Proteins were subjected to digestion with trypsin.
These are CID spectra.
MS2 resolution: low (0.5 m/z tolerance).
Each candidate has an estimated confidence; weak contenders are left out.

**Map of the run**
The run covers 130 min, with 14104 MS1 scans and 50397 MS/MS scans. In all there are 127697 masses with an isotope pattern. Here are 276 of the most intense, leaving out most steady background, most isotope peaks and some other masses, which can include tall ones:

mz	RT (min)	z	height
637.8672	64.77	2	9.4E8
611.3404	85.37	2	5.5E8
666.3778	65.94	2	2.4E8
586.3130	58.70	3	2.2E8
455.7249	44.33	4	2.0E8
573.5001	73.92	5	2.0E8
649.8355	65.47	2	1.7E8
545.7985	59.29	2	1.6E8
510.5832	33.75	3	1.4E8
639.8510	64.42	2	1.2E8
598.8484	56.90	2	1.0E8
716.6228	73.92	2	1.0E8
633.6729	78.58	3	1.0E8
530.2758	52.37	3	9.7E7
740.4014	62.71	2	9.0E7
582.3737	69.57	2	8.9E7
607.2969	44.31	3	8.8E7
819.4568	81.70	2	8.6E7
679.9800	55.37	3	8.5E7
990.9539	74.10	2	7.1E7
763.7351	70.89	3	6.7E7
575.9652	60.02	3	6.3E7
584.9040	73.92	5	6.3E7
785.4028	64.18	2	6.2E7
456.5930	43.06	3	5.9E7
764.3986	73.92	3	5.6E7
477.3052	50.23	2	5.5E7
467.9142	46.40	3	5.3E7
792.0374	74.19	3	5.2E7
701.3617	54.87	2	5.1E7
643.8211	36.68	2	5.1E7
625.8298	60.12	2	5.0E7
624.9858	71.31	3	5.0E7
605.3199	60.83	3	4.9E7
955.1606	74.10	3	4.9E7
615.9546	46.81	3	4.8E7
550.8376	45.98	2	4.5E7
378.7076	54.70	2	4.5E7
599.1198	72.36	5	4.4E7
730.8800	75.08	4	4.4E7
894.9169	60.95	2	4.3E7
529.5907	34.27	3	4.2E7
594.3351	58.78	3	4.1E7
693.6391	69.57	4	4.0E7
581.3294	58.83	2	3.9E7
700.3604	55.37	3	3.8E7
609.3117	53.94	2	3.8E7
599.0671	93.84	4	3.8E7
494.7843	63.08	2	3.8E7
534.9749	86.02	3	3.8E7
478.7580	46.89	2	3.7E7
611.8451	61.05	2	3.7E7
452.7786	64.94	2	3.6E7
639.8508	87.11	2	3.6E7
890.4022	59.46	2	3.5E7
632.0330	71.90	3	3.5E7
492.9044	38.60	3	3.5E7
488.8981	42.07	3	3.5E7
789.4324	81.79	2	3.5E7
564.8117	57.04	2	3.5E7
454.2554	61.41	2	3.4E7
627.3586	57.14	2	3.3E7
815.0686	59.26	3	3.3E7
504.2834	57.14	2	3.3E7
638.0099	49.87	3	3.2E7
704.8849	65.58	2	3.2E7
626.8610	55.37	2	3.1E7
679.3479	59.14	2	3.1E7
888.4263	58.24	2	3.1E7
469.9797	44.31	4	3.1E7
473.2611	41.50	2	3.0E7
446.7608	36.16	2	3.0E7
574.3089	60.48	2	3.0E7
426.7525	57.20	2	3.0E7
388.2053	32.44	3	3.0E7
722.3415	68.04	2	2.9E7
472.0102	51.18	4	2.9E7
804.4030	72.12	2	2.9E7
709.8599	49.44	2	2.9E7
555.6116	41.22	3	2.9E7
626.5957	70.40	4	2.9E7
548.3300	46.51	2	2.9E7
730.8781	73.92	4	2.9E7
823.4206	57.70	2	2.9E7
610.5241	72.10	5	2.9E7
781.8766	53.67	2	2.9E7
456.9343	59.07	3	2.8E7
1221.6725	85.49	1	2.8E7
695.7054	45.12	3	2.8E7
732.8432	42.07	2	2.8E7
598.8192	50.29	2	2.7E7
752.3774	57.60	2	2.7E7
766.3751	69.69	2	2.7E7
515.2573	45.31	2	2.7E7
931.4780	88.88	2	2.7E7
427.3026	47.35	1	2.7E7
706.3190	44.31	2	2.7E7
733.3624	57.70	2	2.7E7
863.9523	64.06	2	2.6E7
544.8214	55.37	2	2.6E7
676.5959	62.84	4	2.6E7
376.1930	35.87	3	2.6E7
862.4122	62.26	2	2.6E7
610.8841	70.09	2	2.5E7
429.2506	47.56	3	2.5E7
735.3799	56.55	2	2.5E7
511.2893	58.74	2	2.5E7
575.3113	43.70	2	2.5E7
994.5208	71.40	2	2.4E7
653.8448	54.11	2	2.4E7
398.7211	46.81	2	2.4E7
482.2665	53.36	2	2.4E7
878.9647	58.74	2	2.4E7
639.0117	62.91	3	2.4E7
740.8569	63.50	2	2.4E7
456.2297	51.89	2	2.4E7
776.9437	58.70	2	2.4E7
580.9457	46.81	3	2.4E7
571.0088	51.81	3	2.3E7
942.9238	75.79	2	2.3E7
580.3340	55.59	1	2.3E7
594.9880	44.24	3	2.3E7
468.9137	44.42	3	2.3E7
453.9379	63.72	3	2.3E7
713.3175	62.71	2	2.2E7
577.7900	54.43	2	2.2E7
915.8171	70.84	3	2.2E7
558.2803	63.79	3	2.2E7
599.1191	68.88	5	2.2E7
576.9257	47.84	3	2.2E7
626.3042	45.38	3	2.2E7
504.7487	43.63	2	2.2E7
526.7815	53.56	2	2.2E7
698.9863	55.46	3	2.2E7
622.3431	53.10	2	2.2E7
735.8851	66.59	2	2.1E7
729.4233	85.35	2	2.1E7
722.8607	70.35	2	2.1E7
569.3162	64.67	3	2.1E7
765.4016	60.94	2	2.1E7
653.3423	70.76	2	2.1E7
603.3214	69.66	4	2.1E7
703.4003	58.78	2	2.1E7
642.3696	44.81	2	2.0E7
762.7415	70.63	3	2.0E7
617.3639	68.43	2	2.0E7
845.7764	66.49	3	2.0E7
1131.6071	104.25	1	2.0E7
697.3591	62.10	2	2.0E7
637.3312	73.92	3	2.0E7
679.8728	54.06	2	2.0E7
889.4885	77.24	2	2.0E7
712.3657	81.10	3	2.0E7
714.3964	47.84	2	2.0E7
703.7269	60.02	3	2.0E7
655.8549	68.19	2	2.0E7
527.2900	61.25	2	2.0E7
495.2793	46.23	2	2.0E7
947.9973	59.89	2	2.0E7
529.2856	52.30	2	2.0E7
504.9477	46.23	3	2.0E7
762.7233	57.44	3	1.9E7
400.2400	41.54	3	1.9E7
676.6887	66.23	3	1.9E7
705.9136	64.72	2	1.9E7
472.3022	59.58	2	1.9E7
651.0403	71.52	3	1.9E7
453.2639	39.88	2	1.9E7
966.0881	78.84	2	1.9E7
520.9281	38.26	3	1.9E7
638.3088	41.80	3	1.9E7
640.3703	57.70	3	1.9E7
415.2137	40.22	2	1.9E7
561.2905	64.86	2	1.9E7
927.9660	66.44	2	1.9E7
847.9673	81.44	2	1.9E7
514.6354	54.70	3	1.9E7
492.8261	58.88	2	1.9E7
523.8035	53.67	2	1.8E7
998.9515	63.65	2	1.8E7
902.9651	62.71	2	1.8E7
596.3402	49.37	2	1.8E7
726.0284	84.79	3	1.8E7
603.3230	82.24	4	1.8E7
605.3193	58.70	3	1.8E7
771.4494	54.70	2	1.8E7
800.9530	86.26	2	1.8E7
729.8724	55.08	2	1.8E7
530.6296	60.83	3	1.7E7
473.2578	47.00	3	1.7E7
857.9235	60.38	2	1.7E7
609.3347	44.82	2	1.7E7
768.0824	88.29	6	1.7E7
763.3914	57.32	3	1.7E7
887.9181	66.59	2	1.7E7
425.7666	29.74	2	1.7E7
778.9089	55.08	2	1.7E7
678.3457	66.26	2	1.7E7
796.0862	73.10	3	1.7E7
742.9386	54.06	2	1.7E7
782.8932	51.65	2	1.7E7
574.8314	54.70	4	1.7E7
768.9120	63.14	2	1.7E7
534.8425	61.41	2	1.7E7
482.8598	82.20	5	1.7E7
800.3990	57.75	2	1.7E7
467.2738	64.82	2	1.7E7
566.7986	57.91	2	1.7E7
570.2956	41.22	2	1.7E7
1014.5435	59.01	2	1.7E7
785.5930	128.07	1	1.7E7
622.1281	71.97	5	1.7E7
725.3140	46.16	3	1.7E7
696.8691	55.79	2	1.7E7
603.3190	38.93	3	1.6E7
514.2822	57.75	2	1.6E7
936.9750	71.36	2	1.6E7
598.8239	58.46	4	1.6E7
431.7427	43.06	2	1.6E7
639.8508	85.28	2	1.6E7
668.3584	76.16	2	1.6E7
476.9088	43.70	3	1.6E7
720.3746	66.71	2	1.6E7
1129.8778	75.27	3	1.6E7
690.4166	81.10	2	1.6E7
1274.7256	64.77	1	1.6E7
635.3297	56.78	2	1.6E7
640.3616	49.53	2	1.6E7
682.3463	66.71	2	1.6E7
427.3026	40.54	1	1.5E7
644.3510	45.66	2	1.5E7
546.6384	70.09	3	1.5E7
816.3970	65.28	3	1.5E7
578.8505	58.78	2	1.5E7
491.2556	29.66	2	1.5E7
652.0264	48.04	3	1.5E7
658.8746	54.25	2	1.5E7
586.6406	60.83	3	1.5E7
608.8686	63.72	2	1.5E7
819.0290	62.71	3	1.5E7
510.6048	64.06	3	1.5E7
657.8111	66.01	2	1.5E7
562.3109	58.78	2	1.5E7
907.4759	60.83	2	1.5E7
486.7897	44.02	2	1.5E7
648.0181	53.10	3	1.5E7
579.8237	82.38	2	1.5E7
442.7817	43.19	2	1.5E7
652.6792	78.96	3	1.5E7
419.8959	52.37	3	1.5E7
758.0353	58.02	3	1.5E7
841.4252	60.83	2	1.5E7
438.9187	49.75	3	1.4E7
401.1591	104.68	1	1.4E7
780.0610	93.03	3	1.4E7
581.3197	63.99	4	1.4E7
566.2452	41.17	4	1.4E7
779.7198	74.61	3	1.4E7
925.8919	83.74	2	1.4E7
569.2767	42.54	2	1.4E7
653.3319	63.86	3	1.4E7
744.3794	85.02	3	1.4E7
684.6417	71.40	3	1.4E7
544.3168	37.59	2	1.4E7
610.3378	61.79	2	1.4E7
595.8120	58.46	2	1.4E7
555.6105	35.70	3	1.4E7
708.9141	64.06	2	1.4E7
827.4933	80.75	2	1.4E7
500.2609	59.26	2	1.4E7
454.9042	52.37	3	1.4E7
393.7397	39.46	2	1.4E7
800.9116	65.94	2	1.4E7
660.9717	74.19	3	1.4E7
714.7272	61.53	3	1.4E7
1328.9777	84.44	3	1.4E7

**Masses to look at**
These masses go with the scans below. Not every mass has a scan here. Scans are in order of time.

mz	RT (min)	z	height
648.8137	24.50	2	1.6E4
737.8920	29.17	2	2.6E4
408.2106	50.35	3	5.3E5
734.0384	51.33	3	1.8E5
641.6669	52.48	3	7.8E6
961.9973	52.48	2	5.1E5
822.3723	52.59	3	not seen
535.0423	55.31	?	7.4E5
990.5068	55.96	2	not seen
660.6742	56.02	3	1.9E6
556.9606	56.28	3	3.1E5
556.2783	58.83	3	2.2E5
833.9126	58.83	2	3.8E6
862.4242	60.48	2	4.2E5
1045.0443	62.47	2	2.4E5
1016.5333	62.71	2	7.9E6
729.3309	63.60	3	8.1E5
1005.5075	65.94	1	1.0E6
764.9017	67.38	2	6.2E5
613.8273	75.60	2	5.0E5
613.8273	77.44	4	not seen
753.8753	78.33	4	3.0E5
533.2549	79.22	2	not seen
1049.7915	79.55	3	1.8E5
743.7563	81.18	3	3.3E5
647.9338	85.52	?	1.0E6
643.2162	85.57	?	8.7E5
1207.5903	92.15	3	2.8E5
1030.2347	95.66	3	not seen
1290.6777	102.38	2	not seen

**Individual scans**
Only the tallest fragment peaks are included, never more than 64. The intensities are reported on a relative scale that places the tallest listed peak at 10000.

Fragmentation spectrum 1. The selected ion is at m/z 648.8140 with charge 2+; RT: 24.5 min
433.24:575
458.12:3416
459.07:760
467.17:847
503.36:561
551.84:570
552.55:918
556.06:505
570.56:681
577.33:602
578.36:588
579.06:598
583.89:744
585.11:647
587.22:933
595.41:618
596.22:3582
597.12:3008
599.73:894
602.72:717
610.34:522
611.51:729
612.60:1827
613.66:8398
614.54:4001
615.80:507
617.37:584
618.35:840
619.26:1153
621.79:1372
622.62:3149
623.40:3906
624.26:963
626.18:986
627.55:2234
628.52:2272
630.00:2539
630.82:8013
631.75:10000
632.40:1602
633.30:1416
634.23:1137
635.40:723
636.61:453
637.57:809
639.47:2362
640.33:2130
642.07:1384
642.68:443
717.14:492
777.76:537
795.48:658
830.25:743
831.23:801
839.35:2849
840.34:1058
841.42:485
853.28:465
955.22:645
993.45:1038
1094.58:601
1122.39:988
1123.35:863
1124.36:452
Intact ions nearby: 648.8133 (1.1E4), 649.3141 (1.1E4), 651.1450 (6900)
Peak assignments: none
Plausible peptides: no peptide assigned

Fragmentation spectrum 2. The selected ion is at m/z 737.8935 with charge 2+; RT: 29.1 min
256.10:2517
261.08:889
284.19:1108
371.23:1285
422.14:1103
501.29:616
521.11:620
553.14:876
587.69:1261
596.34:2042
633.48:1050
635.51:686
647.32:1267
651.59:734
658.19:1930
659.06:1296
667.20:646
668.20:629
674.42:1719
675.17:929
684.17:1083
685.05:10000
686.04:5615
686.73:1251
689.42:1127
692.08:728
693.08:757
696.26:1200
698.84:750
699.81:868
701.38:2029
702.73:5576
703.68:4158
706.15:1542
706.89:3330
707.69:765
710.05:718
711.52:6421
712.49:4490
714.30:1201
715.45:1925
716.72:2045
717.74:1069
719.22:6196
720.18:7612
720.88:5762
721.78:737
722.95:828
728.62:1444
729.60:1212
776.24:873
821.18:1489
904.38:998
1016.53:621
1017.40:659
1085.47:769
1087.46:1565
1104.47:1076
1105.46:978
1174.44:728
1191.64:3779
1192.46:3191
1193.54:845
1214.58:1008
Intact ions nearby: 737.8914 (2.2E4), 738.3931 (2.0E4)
Peak assignments: y2 +NK 261.08; y5 +KEE 647.32; y7 +EQ 904.38; y8 +I 1017.40; y9 +S 1104.47; y10 +S 1191.64; y10++ 596.34; b2 +[Carbamidomethyl]-II 284.19; b3 +S 371.23; b9 1085.47; b10 +E 1214.58; y4-H2O 501.29; y9-NH3 1087.46; y10-NH3 1174.44; a2 256.10; b5-H2O or y9++ 553.14; y10 isotope 1192.46
Plausible peptides:
  [Carbamidomethyl]-IISSIEQKEENK 0.65
  none of these 0.35

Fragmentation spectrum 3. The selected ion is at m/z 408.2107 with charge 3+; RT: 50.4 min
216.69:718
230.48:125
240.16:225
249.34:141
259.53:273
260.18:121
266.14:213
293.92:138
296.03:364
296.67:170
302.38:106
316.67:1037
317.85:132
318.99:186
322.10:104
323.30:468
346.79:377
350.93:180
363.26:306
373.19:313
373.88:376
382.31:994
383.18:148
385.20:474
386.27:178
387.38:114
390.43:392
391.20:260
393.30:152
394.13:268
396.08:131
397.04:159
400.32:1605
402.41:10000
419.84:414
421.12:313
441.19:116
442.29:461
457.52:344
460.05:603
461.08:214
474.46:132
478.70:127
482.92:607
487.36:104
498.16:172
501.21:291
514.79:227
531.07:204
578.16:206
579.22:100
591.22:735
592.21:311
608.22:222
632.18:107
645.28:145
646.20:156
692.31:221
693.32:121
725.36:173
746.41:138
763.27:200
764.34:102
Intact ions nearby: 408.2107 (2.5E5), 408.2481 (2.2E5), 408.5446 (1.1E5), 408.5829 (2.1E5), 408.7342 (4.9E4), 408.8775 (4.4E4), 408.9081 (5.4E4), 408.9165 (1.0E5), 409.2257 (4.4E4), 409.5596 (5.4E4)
Peak assignments: none
Plausible peptides: none found

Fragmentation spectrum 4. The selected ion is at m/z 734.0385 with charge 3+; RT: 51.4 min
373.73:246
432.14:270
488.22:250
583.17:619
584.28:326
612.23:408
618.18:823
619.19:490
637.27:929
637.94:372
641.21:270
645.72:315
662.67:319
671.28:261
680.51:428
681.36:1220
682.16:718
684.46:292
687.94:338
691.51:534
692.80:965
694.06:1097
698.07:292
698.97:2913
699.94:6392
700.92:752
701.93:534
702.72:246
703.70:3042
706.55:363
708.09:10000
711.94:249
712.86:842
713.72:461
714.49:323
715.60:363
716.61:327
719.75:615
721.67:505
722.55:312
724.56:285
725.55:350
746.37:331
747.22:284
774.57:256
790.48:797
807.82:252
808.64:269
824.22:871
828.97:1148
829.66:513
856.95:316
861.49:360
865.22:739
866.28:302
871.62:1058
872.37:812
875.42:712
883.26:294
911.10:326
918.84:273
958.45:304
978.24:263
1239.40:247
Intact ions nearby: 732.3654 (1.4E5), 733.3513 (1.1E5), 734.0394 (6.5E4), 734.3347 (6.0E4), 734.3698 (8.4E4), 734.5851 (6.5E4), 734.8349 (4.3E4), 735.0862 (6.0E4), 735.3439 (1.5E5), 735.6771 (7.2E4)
Peak assignments: y4 432.14; y6 +GE 618.18; y7 +K 746.37; y8 +D 861.49; y18++ 958.45; y13-H2O++ 692.80
Plausible peptides:
  [Carbamidomethyl]-ARPFPDGLAEDIDKGEVSAR 0.30
  none of these 0.70

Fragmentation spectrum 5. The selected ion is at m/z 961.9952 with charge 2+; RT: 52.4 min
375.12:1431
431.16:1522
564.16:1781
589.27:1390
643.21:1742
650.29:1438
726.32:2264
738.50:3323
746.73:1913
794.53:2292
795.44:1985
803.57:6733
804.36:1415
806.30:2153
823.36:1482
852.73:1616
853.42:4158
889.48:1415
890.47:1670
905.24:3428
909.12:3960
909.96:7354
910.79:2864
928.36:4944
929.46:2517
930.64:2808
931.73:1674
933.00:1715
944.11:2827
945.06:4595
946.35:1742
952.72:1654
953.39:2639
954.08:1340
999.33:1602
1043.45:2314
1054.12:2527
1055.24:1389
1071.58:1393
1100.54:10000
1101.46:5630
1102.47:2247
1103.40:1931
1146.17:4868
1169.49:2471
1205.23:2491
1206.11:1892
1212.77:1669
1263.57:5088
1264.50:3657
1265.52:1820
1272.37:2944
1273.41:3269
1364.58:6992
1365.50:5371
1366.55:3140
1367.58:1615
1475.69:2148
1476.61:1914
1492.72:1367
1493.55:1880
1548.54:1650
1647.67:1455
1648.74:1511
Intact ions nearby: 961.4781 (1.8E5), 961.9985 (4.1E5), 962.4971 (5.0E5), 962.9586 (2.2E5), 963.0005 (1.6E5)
Peak assignments: y3 +VEK 375.12; y5 +TL 589.27; y6 +H 726.32; y8 +TT 928.36; y9 +D 1043.45; y10 +G 1100.54; y11 +Y 1263.57; y12 +T 1364.58; y13 +Q 1492.72; y13++ 746.73; y14++ +L 803.57; y15++ +V 853.42; b4 431.16; b7 +QTY 823.36; b14 1548.54; b15 +V 1647.67; y13-NH3 1475.69; b6-NH3 643.21; b7-NH3 806.30; y8 isotope 929.46; y10 isotope 1101.46; y11 isotope 1264.50; y12 isotope 1365.50; y13-NH3 isotope 1476.61; b15 isotope 1648.74
Plausible peptides:
  FAVLQTYGDTTHTLVEK 0.99

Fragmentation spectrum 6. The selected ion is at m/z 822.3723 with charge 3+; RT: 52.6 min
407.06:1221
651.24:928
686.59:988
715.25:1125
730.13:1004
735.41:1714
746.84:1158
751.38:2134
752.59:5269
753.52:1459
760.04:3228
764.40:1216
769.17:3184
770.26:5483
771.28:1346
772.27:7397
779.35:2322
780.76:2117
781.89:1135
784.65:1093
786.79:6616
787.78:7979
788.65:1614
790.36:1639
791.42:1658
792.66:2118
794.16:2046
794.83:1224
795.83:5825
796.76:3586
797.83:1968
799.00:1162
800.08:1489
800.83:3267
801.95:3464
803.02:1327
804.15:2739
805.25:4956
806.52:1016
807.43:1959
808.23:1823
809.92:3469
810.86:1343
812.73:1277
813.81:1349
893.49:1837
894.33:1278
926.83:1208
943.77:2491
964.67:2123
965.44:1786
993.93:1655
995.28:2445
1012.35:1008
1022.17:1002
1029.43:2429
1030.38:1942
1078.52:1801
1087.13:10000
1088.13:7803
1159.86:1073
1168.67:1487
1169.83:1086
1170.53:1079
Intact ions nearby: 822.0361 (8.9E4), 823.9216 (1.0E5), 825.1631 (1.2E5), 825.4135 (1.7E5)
Peak assignments: b13++ 801.95; b18++ 1029.43
Plausible peptides:
  [Carbamidomethyl]-EFPNPEMFDPGHFLNGNGNFK 0.30
  none of these 0.70

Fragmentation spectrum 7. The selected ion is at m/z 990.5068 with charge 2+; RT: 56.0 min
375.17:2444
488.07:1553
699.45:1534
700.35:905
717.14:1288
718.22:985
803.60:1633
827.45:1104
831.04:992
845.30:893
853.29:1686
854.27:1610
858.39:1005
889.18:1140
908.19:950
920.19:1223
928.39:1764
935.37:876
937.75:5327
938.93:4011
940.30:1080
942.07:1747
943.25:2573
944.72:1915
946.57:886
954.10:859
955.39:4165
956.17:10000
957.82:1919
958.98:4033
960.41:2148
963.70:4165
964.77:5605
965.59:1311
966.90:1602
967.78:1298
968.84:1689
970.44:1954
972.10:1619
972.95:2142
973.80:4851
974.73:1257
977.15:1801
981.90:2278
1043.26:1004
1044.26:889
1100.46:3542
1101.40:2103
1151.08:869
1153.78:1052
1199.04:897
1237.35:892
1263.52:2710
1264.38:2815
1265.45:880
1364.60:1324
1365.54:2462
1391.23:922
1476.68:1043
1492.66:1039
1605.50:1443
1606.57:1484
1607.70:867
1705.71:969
Relative to scan 5, the neutral mass is about 57.02 Da heavier. Shared peaks include that scan's y8, y10, y11 and y12.
Peak assignments: y7 827.45; y8 +T 928.39; y10 +GD 1100.46; y11 +Y 1263.52; y12 +T 1364.60; y3 or b3 375.17; y14++ or b14++ 803.60; y13 or b13 1492.66; y10 isotope 1101.40
Plausible peptides:
  [Carbamidomethyl]-FAVLQTYGDTTHTLVEK 0.55
  none of these 0.45

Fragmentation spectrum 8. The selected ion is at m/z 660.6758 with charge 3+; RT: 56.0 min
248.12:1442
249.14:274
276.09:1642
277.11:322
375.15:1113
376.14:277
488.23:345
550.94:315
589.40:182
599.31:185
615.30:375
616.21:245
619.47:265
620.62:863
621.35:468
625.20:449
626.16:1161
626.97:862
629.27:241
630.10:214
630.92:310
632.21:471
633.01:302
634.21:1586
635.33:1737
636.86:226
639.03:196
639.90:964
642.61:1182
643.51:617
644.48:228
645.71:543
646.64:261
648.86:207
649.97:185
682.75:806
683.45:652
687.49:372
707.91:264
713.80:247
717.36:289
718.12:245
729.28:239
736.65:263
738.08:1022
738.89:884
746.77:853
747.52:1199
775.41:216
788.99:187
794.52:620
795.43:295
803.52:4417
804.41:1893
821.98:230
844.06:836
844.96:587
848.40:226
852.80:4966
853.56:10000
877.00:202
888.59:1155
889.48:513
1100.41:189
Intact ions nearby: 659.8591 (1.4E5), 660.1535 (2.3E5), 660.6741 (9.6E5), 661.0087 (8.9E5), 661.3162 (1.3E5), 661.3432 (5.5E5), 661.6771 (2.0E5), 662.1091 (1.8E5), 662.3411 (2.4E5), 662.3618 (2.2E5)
Peak assignments: y5 589.40; y10 1100.41; y10++ 550.94; y11++ +Y 632.21; y12++ +T 682.75; y16++ 888.59; b6 717.36; a2 248.12; y2 or b2 276.09; y3 or b3 375.15; b13-H2O++ or y13-H2O++ 738.08; b13++ or y13++ 746.77; y14++ or b14++ 803.52; b15-H2O++ or y15-H2O++ 844.06; b15++ or y15++ 852.80
Plausible peptides:
  [Carbamidomethyl]-FAVLQTYGDTTHTLVEK 0.70
  none of these 0.30

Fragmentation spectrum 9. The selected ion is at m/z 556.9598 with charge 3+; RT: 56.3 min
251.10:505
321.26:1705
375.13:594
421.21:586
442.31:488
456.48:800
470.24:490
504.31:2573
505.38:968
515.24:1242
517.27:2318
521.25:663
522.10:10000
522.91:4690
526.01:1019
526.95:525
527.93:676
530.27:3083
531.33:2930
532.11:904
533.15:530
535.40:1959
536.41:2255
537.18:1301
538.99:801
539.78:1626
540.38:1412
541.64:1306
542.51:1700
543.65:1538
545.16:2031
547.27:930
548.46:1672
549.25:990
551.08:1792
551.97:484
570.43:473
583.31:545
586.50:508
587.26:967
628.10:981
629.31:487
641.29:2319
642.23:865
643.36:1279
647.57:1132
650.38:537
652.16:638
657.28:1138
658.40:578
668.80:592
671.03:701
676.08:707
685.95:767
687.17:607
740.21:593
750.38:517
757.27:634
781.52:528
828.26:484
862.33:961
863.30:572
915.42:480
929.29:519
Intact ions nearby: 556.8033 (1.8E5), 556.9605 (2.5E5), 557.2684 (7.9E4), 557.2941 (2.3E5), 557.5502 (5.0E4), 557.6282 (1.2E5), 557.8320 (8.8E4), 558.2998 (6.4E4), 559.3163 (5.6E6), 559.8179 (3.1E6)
Peak assignments: y3 +LSR 375.13; y4 +E 504.31; y5 +H 641.29; y5++ 321.26; y7++ +TV 421.21; y12++ 657.28; b5 587.26; b7 +IG 757.27; b10++ +ATV 515.24; b11++ +H 583.31; y14-H2O+++ 522.10; precursor-H2O+++ 551.08; y4 isotope 505.38; y5 isotope 642.23
Plausible peptides:
  SLRN[Deamidated]DIGATVHELSR 0.90

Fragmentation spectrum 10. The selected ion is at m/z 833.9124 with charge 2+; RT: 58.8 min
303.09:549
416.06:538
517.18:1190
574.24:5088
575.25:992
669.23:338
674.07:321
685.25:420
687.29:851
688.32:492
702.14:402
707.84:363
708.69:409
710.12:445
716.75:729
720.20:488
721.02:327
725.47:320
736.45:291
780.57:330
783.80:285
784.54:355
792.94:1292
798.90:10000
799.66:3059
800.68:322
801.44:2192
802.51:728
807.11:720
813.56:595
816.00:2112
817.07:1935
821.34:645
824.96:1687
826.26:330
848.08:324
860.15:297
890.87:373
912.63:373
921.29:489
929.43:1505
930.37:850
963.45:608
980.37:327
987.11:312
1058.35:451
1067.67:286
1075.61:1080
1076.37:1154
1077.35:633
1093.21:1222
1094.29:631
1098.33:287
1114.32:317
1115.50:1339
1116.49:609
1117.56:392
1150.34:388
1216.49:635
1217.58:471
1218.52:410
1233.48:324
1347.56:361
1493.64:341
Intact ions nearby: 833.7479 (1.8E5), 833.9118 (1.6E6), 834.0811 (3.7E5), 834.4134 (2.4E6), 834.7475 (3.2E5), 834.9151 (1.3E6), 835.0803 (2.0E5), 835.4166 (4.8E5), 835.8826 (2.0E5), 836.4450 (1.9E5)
Peak assignments: y2 +QR 303.09; y3 +L 416.06; y4 +T 517.18; y5 +G 574.24; y6 +L 687.29; y7 +N 801.44; y8 +Q 929.43; y9 +W 1115.50; y10 +T 1216.49; y12++ +SE 716.75; b8 980.37; b9 +L 1093.21; b10 +G 1150.34; y6-H2O 669.23; b6-H2O 720.20; b9-NH3 1076.37; b11-H2O 1233.48; b12-NH3 1347.56; a6 710.12; precursor-H2O++ 824.96; y5 isotope 575.25; y6 isotope 688.32; y7 isotope 802.51; y8 isotope 930.37; b9-NH3 isotope 1077.35; b9 isotope 1094.29; y9 isotope 1116.49; y10 isotope 1217.58
Plausible peptides:
  FSSETWQNLGTLQR 0.99

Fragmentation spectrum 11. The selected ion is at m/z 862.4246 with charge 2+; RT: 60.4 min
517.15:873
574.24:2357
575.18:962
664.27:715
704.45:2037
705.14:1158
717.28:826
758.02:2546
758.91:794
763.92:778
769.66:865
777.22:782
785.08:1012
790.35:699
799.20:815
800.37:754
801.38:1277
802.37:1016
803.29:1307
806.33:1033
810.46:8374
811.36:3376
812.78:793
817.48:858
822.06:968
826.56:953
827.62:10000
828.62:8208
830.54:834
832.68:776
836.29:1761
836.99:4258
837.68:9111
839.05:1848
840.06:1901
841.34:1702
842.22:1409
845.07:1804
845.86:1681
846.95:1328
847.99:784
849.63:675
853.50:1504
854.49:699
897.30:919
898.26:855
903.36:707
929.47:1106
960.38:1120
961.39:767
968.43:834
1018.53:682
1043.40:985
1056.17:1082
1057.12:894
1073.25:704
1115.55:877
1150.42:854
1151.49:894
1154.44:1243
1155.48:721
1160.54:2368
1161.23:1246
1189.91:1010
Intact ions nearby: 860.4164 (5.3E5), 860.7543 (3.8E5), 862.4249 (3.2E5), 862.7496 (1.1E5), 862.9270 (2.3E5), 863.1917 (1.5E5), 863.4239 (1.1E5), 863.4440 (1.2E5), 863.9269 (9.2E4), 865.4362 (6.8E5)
Peak assignments: y4 517.15; y5 +G 574.24; y7 +NL 801.38; y8 +Q 929.47; y9 +W 1115.55; b9 1150.42; b6-H2O 777.22; precursor-H2O++ 853.50; y5 isotope 575.18
Plausible peptides:
  [Carbamidomethyl]-FSSETWQNLGTLQR 0.35
  ISYTGELGWELYHR 0.05
  none of these 0.60
More than one peptide fits the precursor and some of the fragments.

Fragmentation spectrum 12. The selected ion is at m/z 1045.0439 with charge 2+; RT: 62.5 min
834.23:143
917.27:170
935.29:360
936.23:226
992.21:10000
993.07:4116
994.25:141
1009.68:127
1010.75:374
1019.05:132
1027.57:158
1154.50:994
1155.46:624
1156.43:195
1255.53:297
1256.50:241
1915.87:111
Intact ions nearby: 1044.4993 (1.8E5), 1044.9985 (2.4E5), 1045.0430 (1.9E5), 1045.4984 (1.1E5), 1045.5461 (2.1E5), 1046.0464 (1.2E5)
Peak assignments: y9 1154.50; y10 +T 1255.53; b7 834.23; b8 +T 935.29; b8-H2O 917.27; b8 isotope 936.23; y9 isotope 1155.46
Plausible peptides:
  EIIVTDYTPQNLQE[Carbamidomethyl]LQK 0.35
  none of these 0.65

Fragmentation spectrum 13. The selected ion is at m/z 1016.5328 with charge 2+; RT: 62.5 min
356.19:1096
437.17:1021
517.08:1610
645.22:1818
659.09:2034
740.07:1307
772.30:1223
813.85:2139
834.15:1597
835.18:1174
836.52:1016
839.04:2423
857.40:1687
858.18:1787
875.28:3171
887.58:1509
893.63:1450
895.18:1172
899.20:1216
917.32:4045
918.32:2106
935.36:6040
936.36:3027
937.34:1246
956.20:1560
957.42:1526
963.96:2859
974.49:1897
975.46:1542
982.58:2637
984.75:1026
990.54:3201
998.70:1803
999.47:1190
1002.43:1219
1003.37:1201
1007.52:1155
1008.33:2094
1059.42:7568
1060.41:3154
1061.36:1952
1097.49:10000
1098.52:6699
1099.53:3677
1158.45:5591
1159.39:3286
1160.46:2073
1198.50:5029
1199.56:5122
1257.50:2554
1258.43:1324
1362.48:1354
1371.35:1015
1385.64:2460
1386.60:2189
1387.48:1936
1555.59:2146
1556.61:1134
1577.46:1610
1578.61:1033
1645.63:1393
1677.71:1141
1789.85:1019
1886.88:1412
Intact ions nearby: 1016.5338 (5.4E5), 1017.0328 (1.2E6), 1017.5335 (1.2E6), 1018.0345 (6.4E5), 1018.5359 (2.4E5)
Peak assignments: y4 517.08; y5 +Q 645.22; y9 1097.49; y10 +T 1198.50; y13 +TDY 1577.46; y14++ +V 839.04; y15 +I 1789.85; b3 +EII 356.19; b7 834.15; b8 +T 935.36; b4-H2O 437.17; b8-H2O 917.32; b11-NH3 1257.50; precursor-H2O++ 1007.52; b8-H2O isotope 918.32; b8 isotope 936.36; y9 isotope 1098.52; b11-NH3 isotope 1258.43; y13 isotope 1578.61
Plausible peptides:
  EIIVTDYTPQNLQELQK 0.99

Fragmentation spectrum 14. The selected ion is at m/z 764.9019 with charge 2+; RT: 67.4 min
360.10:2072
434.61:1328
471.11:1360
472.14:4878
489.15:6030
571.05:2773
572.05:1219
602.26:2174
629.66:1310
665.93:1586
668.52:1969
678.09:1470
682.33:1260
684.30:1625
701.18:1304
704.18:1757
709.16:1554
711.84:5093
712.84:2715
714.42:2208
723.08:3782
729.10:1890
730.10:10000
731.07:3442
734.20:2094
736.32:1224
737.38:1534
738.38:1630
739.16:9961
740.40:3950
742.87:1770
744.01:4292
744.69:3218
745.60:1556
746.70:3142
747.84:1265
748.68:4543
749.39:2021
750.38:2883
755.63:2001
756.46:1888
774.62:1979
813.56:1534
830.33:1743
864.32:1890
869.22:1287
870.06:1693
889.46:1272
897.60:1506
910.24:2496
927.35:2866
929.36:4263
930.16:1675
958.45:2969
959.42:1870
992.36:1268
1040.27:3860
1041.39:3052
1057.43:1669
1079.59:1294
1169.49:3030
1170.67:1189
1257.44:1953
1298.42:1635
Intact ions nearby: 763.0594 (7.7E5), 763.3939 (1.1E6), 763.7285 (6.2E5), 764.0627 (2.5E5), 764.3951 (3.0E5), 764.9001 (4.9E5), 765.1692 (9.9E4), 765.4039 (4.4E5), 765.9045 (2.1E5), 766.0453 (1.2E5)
Peak assignments: y3 +QGR 360.10; y4 +E 489.15; y5 +L 602.26; y7 +DL 830.33; y8 +Q 958.45; y9 +V 1057.43; y11 +EA 1257.44; b4 472.14; b8 927.35; b10 +LE 1169.49; b6-NH3 682.33; y8 isotope 959.42; b10 isotope 1170.67
Plausible peptides:
  [Carbamidomethyl]-TLEAVQDLLEQGR 0.70
  none of these 0.30

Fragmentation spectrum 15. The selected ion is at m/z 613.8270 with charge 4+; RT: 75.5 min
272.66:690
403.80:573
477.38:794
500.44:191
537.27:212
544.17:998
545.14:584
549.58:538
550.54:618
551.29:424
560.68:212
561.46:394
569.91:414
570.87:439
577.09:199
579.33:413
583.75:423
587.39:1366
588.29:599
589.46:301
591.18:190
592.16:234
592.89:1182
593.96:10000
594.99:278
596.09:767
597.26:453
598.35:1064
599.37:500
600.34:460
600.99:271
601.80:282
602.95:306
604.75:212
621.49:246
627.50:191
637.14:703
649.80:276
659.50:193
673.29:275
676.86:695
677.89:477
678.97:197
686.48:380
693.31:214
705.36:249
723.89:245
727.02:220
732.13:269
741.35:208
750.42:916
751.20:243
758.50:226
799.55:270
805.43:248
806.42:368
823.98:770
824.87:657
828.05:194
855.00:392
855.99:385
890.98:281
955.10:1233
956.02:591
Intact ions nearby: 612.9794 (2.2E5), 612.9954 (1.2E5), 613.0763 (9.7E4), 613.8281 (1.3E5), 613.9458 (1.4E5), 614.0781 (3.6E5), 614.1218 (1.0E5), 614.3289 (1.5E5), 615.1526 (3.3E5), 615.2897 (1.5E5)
Peak assignments: y5 544.17; y6 +E 673.29; y11++ 676.86; y12++ +F 750.42; y14+++ +LF 587.39; b7 693.31; b8 +L 806.42; b15+++ 593.96; b16++ +E 955.10
Plausible peptides:
  VLRPGGLLFFWEH[Carbamidomethyl]VAEPQGSR 0.30
  VLRPGGLLFFWE[Carbamidomethyl]HVAEPQGSR 0.10
  none of these 0.60
The fragments leave the site open.

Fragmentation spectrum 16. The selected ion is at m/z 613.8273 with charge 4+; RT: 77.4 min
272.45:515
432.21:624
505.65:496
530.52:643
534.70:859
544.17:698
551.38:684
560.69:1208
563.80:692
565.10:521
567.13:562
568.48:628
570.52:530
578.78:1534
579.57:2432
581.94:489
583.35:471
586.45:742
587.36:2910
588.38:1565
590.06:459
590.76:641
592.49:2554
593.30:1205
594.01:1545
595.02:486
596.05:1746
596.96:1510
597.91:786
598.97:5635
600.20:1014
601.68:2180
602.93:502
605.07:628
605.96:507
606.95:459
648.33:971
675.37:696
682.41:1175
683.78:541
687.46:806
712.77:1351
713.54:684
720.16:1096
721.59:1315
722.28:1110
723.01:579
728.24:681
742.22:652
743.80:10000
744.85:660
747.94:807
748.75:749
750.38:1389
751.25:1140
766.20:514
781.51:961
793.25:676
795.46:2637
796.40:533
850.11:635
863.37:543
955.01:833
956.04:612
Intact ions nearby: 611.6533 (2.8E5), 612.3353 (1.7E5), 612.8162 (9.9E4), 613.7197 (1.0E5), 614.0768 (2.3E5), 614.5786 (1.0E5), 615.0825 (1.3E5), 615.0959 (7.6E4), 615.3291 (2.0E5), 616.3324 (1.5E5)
Peak assignments: y5 544.17; y11++ 648.33; y13++ +FF 795.46; b7 750.38; b10++ +LFF 579.57; b16++ 955.01
Plausible peptides:
  [Carbamidomethyl]-VLRPGGLLFFWEHVAEPQGSR 0.60
  none of these 0.40

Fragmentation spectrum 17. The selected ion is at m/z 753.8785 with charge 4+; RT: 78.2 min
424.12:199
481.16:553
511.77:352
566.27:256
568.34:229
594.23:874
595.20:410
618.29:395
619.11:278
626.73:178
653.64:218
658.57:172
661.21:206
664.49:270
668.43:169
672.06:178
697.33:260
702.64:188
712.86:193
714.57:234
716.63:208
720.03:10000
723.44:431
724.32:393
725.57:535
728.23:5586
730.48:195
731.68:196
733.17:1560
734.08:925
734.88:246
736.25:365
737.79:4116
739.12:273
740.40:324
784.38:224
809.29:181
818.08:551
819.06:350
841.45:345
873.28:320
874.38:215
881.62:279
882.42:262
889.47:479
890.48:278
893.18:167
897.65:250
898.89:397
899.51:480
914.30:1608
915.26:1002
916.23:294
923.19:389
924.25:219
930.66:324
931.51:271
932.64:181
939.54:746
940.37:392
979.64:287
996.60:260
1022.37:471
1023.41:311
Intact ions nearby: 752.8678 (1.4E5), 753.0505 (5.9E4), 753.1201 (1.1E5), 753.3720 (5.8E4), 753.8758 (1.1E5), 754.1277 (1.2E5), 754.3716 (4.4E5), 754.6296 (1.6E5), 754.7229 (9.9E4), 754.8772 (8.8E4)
Peak assignments: b5 661.21; b7 +FD 923.19; b7 isotope 924.25
Plausible peptides:
  [Carbamidomethyl]-GHFYVFDVLDQDGNIVNPSEIQAHLK 0.25
  GH[Carbamidomethyl]FYVFDVLDQDGNIVNPSEIQAHLK 0.10
  none of these 0.65
The fragments leave the site open.

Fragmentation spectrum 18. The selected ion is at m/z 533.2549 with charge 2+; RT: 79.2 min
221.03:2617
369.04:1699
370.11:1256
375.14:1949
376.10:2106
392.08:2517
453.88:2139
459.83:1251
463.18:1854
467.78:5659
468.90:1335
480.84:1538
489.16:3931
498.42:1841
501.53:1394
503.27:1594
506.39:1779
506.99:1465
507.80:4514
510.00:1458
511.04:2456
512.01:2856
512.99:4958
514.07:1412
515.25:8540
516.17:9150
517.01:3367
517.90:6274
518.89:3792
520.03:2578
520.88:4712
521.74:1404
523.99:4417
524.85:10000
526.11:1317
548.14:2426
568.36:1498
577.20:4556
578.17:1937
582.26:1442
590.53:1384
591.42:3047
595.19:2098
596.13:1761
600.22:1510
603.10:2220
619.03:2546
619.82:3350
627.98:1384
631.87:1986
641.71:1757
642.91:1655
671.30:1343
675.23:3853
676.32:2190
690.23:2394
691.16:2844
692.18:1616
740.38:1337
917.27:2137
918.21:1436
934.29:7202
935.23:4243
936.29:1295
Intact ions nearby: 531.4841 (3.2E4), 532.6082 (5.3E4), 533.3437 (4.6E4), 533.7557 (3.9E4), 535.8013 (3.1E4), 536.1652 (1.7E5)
Peak assignments: y3 +GWL 375.14; y4 +N 489.16; y5 +N 603.10; y6 +S 690.23; b3 +LDF 376.10; b4 +S 463.18; b5 +N 577.20; b6 +N 691.16; b8 +GW 934.29; b8-NH3 917.27; precursor-H2O++ 523.99; b5 isotope 578.17; b6 isotope 692.18; b8-NH3 isotope 918.21; b8 isotope 935.23
Plausible peptides:
  LDFSNNGWL 0.99

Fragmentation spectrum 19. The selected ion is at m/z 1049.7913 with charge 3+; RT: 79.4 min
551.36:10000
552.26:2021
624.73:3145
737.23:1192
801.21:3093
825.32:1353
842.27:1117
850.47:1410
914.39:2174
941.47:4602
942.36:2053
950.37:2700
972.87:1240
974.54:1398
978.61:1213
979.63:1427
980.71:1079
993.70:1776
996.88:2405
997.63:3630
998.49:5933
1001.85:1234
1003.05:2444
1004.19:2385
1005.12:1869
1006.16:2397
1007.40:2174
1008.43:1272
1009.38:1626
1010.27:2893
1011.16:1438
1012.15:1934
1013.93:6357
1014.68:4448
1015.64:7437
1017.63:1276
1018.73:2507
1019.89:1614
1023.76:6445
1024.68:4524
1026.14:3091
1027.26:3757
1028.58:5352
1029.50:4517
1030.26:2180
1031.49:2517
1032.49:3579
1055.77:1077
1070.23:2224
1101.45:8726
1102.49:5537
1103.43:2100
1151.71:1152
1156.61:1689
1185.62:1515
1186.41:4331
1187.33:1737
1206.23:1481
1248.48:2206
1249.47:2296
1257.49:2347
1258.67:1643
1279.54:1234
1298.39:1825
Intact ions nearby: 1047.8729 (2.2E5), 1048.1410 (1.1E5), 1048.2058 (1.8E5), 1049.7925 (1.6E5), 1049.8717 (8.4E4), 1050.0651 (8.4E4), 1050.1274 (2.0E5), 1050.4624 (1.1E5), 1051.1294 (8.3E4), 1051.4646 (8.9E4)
Peak assignments: y6 737.23; y7 +I 850.47; y10 +PPG 1101.45; y10++ 551.36; y11 +F 1248.48; y11++ 624.73; y17++ 997.63; y18++ +G 1026.14; y22++ 1279.54; b7 1010.27; b15++ 950.37; b16++ +F 1023.76; b15-H2O++ 941.47; b20++ or y21-H2O++ 1206.23; b7 isotope 1011.16; y10 isotope 1102.49
Plausible peptides:
  NWC[Carbamidomethyl]EEQYSGGC[Carbamidomethyl]YTTYFPPGILTQYGR 0.90

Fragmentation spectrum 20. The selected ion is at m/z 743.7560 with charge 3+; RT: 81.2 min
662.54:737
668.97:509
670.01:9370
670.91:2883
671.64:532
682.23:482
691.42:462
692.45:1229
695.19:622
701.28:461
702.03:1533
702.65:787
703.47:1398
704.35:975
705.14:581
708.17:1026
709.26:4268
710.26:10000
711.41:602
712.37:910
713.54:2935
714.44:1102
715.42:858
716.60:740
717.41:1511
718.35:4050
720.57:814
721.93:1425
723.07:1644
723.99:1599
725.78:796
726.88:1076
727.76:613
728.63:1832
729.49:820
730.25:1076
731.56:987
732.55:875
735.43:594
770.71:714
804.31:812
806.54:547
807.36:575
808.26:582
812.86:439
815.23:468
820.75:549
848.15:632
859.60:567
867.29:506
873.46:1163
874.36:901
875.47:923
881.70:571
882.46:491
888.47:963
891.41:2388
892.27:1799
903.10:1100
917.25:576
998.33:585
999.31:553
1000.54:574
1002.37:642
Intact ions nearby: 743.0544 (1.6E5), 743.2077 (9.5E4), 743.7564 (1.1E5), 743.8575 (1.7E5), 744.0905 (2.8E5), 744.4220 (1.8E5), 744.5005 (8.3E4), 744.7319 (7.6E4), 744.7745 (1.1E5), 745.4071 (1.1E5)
Peak assignments: none
Plausible peptides: not identified

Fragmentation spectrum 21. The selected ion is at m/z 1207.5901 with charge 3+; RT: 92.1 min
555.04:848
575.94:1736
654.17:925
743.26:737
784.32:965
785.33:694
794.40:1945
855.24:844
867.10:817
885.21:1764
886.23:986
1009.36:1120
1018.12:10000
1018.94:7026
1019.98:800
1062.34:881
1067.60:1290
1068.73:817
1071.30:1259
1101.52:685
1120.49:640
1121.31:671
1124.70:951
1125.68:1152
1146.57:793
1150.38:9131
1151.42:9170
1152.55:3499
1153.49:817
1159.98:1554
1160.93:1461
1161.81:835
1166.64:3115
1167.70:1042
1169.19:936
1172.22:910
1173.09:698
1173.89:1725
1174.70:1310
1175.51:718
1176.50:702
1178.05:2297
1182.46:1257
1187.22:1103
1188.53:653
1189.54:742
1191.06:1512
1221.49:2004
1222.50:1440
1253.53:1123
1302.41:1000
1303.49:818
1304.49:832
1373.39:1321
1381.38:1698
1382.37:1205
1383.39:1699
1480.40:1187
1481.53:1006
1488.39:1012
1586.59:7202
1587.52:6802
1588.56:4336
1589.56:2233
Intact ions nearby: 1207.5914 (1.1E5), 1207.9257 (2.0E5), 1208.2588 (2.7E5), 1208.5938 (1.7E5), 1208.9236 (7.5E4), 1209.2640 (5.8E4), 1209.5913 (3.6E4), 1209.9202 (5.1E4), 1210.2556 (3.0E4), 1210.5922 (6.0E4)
Peak assignments: y6 784.32; y7 +A 855.24; y10 +PPT 1150.38; y11 +A 1221.49; y12 +C[Carbamidomethyl] 1381.38; y13 +V 1480.40; y19++ 1018.12; y20++ +V 1067.60; y21++ +N 1124.70; y22++ +A 1159.98; b6 743.26; b11 1302.41; b12 +A 1373.39; b14 +NV 1586.59; b20++ 1071.30; b21++ +V 1120.49; b26++ 1383.39; b7-H2O 885.21; b7-H2O isotope 886.23; y11 isotope 1222.50; b11 isotope 1303.49; y12 isotope 1382.37; y13 isotope 1481.53; b14 isotope 1587.52
Plausible peptides:
  [Carbamidomethyl]-C[Carbamidomethyl]LGELIC[Carbamidomethyl]TLNAANVPAGTEVVC[Carbamidomethyl]APPTAYIDFAR 0.35
  none of these 0.65

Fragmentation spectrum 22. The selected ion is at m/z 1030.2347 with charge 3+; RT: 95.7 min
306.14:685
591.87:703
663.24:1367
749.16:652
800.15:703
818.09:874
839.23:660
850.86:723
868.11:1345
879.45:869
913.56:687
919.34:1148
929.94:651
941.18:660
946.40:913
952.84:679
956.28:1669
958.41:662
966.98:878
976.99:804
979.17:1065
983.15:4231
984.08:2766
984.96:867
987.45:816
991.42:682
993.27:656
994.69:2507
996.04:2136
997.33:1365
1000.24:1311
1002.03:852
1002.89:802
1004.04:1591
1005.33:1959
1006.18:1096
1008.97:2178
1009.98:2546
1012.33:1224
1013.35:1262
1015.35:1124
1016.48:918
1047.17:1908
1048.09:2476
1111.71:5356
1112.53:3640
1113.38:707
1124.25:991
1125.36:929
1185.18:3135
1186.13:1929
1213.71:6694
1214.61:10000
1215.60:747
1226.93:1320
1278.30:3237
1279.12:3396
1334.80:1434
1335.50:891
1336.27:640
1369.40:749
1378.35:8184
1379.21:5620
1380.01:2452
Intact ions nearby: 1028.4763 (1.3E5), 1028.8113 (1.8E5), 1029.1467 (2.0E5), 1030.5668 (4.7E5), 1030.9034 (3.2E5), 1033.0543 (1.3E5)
Peak assignments: y11++ 591.87; y15++ 800.15; y19++ 983.15; y20++ +Q 1047.17; y22++ +FE 1185.18; y23++ +G 1213.71; y24++ +E 1278.30; y25++ +L 1334.80; y26++ +S 1378.35; y26+++ 919.34; b5 663.24; y26-H2O++ 1369.40; a2 306.14; y21++ or b20++ 1111.71
Plausible peptides:
  [Carbamidomethyl]-YISLEGFEQPVAVFLGVPFAKPPLGSLR 0.30
  none of these 0.70

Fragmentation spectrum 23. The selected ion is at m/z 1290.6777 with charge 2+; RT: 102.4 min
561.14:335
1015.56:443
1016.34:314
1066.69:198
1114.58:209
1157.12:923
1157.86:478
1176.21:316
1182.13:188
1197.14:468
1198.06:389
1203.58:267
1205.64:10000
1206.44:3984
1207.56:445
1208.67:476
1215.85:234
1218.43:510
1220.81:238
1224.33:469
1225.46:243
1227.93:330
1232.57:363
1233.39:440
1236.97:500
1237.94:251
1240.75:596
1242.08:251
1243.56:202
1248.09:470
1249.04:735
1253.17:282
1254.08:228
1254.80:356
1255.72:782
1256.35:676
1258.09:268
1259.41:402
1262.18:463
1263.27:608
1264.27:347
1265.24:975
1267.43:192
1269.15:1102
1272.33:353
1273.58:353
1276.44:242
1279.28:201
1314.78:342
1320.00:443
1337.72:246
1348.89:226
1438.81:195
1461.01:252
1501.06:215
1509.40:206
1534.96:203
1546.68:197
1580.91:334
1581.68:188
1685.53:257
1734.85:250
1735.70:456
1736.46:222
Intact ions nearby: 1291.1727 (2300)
Peak assignments: y5 561.14; y17++ 1015.56; y19++ +PW 1157.12; y20++ +P 1205.64; y21++ +L 1262.18; b10-NH3 1114.58
Plausible peptides:
  GLPPWPQLNQLEQYLEIGLESR 0.90

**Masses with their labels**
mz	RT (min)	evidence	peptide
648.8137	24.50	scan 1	unknown
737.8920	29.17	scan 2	[Carbamidomethyl]-IISSIEQKEENK (uncertain)
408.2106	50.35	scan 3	unknown
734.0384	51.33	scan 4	[Carbamidomethyl]-ARPFPDGLAEDIDKGEVSAR (only a guess)
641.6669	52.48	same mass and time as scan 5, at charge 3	FAVLQTYGDTTHTLVEK
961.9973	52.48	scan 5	FAVLQTYGDTTHTLVEK
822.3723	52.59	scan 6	[Carbamidomethyl]-EFPNPEMFDPGHFLNGNGNFK (only a guess)
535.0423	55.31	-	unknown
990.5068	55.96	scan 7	[Carbamidomethyl]-FAVLQTYGDTTHTLVEK (uncertain)
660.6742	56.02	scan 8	[Carbamidomethyl]-FAVLQTYGDTTHTLVEK (uncertain)
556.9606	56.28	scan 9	SLRN[Deamidated]DIGATVHELSR
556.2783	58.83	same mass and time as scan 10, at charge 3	FSSETWQNLGTLQR
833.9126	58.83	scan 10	FSSETWQNLGTLQR
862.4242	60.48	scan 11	[Carbamidomethyl]-FSSETWQNLGTLQR (only a guess)
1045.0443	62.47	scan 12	EIIVTDYTPQNLQE[Carbamidomethyl]LQK (only a guess)
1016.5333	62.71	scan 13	EIIVTDYTPQNLQELQK
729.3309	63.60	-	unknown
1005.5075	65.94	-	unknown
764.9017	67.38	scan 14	[Carbamidomethyl]-TLEAVQDLLEQGR (uncertain)
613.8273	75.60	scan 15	VLRPGGLLFFWEH[Carbamidomethyl]VAEPQGSR (only a guess)
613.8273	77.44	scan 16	[Carbamidomethyl]-VLRPGGLLFFWEHVAEPQGSR (uncertain)
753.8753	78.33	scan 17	[Carbamidomethyl]-GHFYVFDVLDQDGNIVNPSEIQAHLK (only a guess)
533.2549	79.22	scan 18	LDFSNNGWL
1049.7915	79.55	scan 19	NWC[Carbamidomethyl]EEQYSGGC[Carbamidomethyl]YTTYFPPGILTQYGR
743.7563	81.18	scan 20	unknown
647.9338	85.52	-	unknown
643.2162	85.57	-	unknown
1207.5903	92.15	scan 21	[Carbamidomethyl]-C[Carbamidomethyl]LGELIC[Carbamidomethyl]TLNAANVPAGTEVVC[Carbamidomethyl]APPTAYIDFAR (only a guess)
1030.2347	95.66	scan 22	[Carbamidomethyl]-YISLEGFEQPVAVFLGVPFAKPPLGSLR (only a guess)
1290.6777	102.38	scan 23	GLPPWPQLNQLEQYLEIGLESR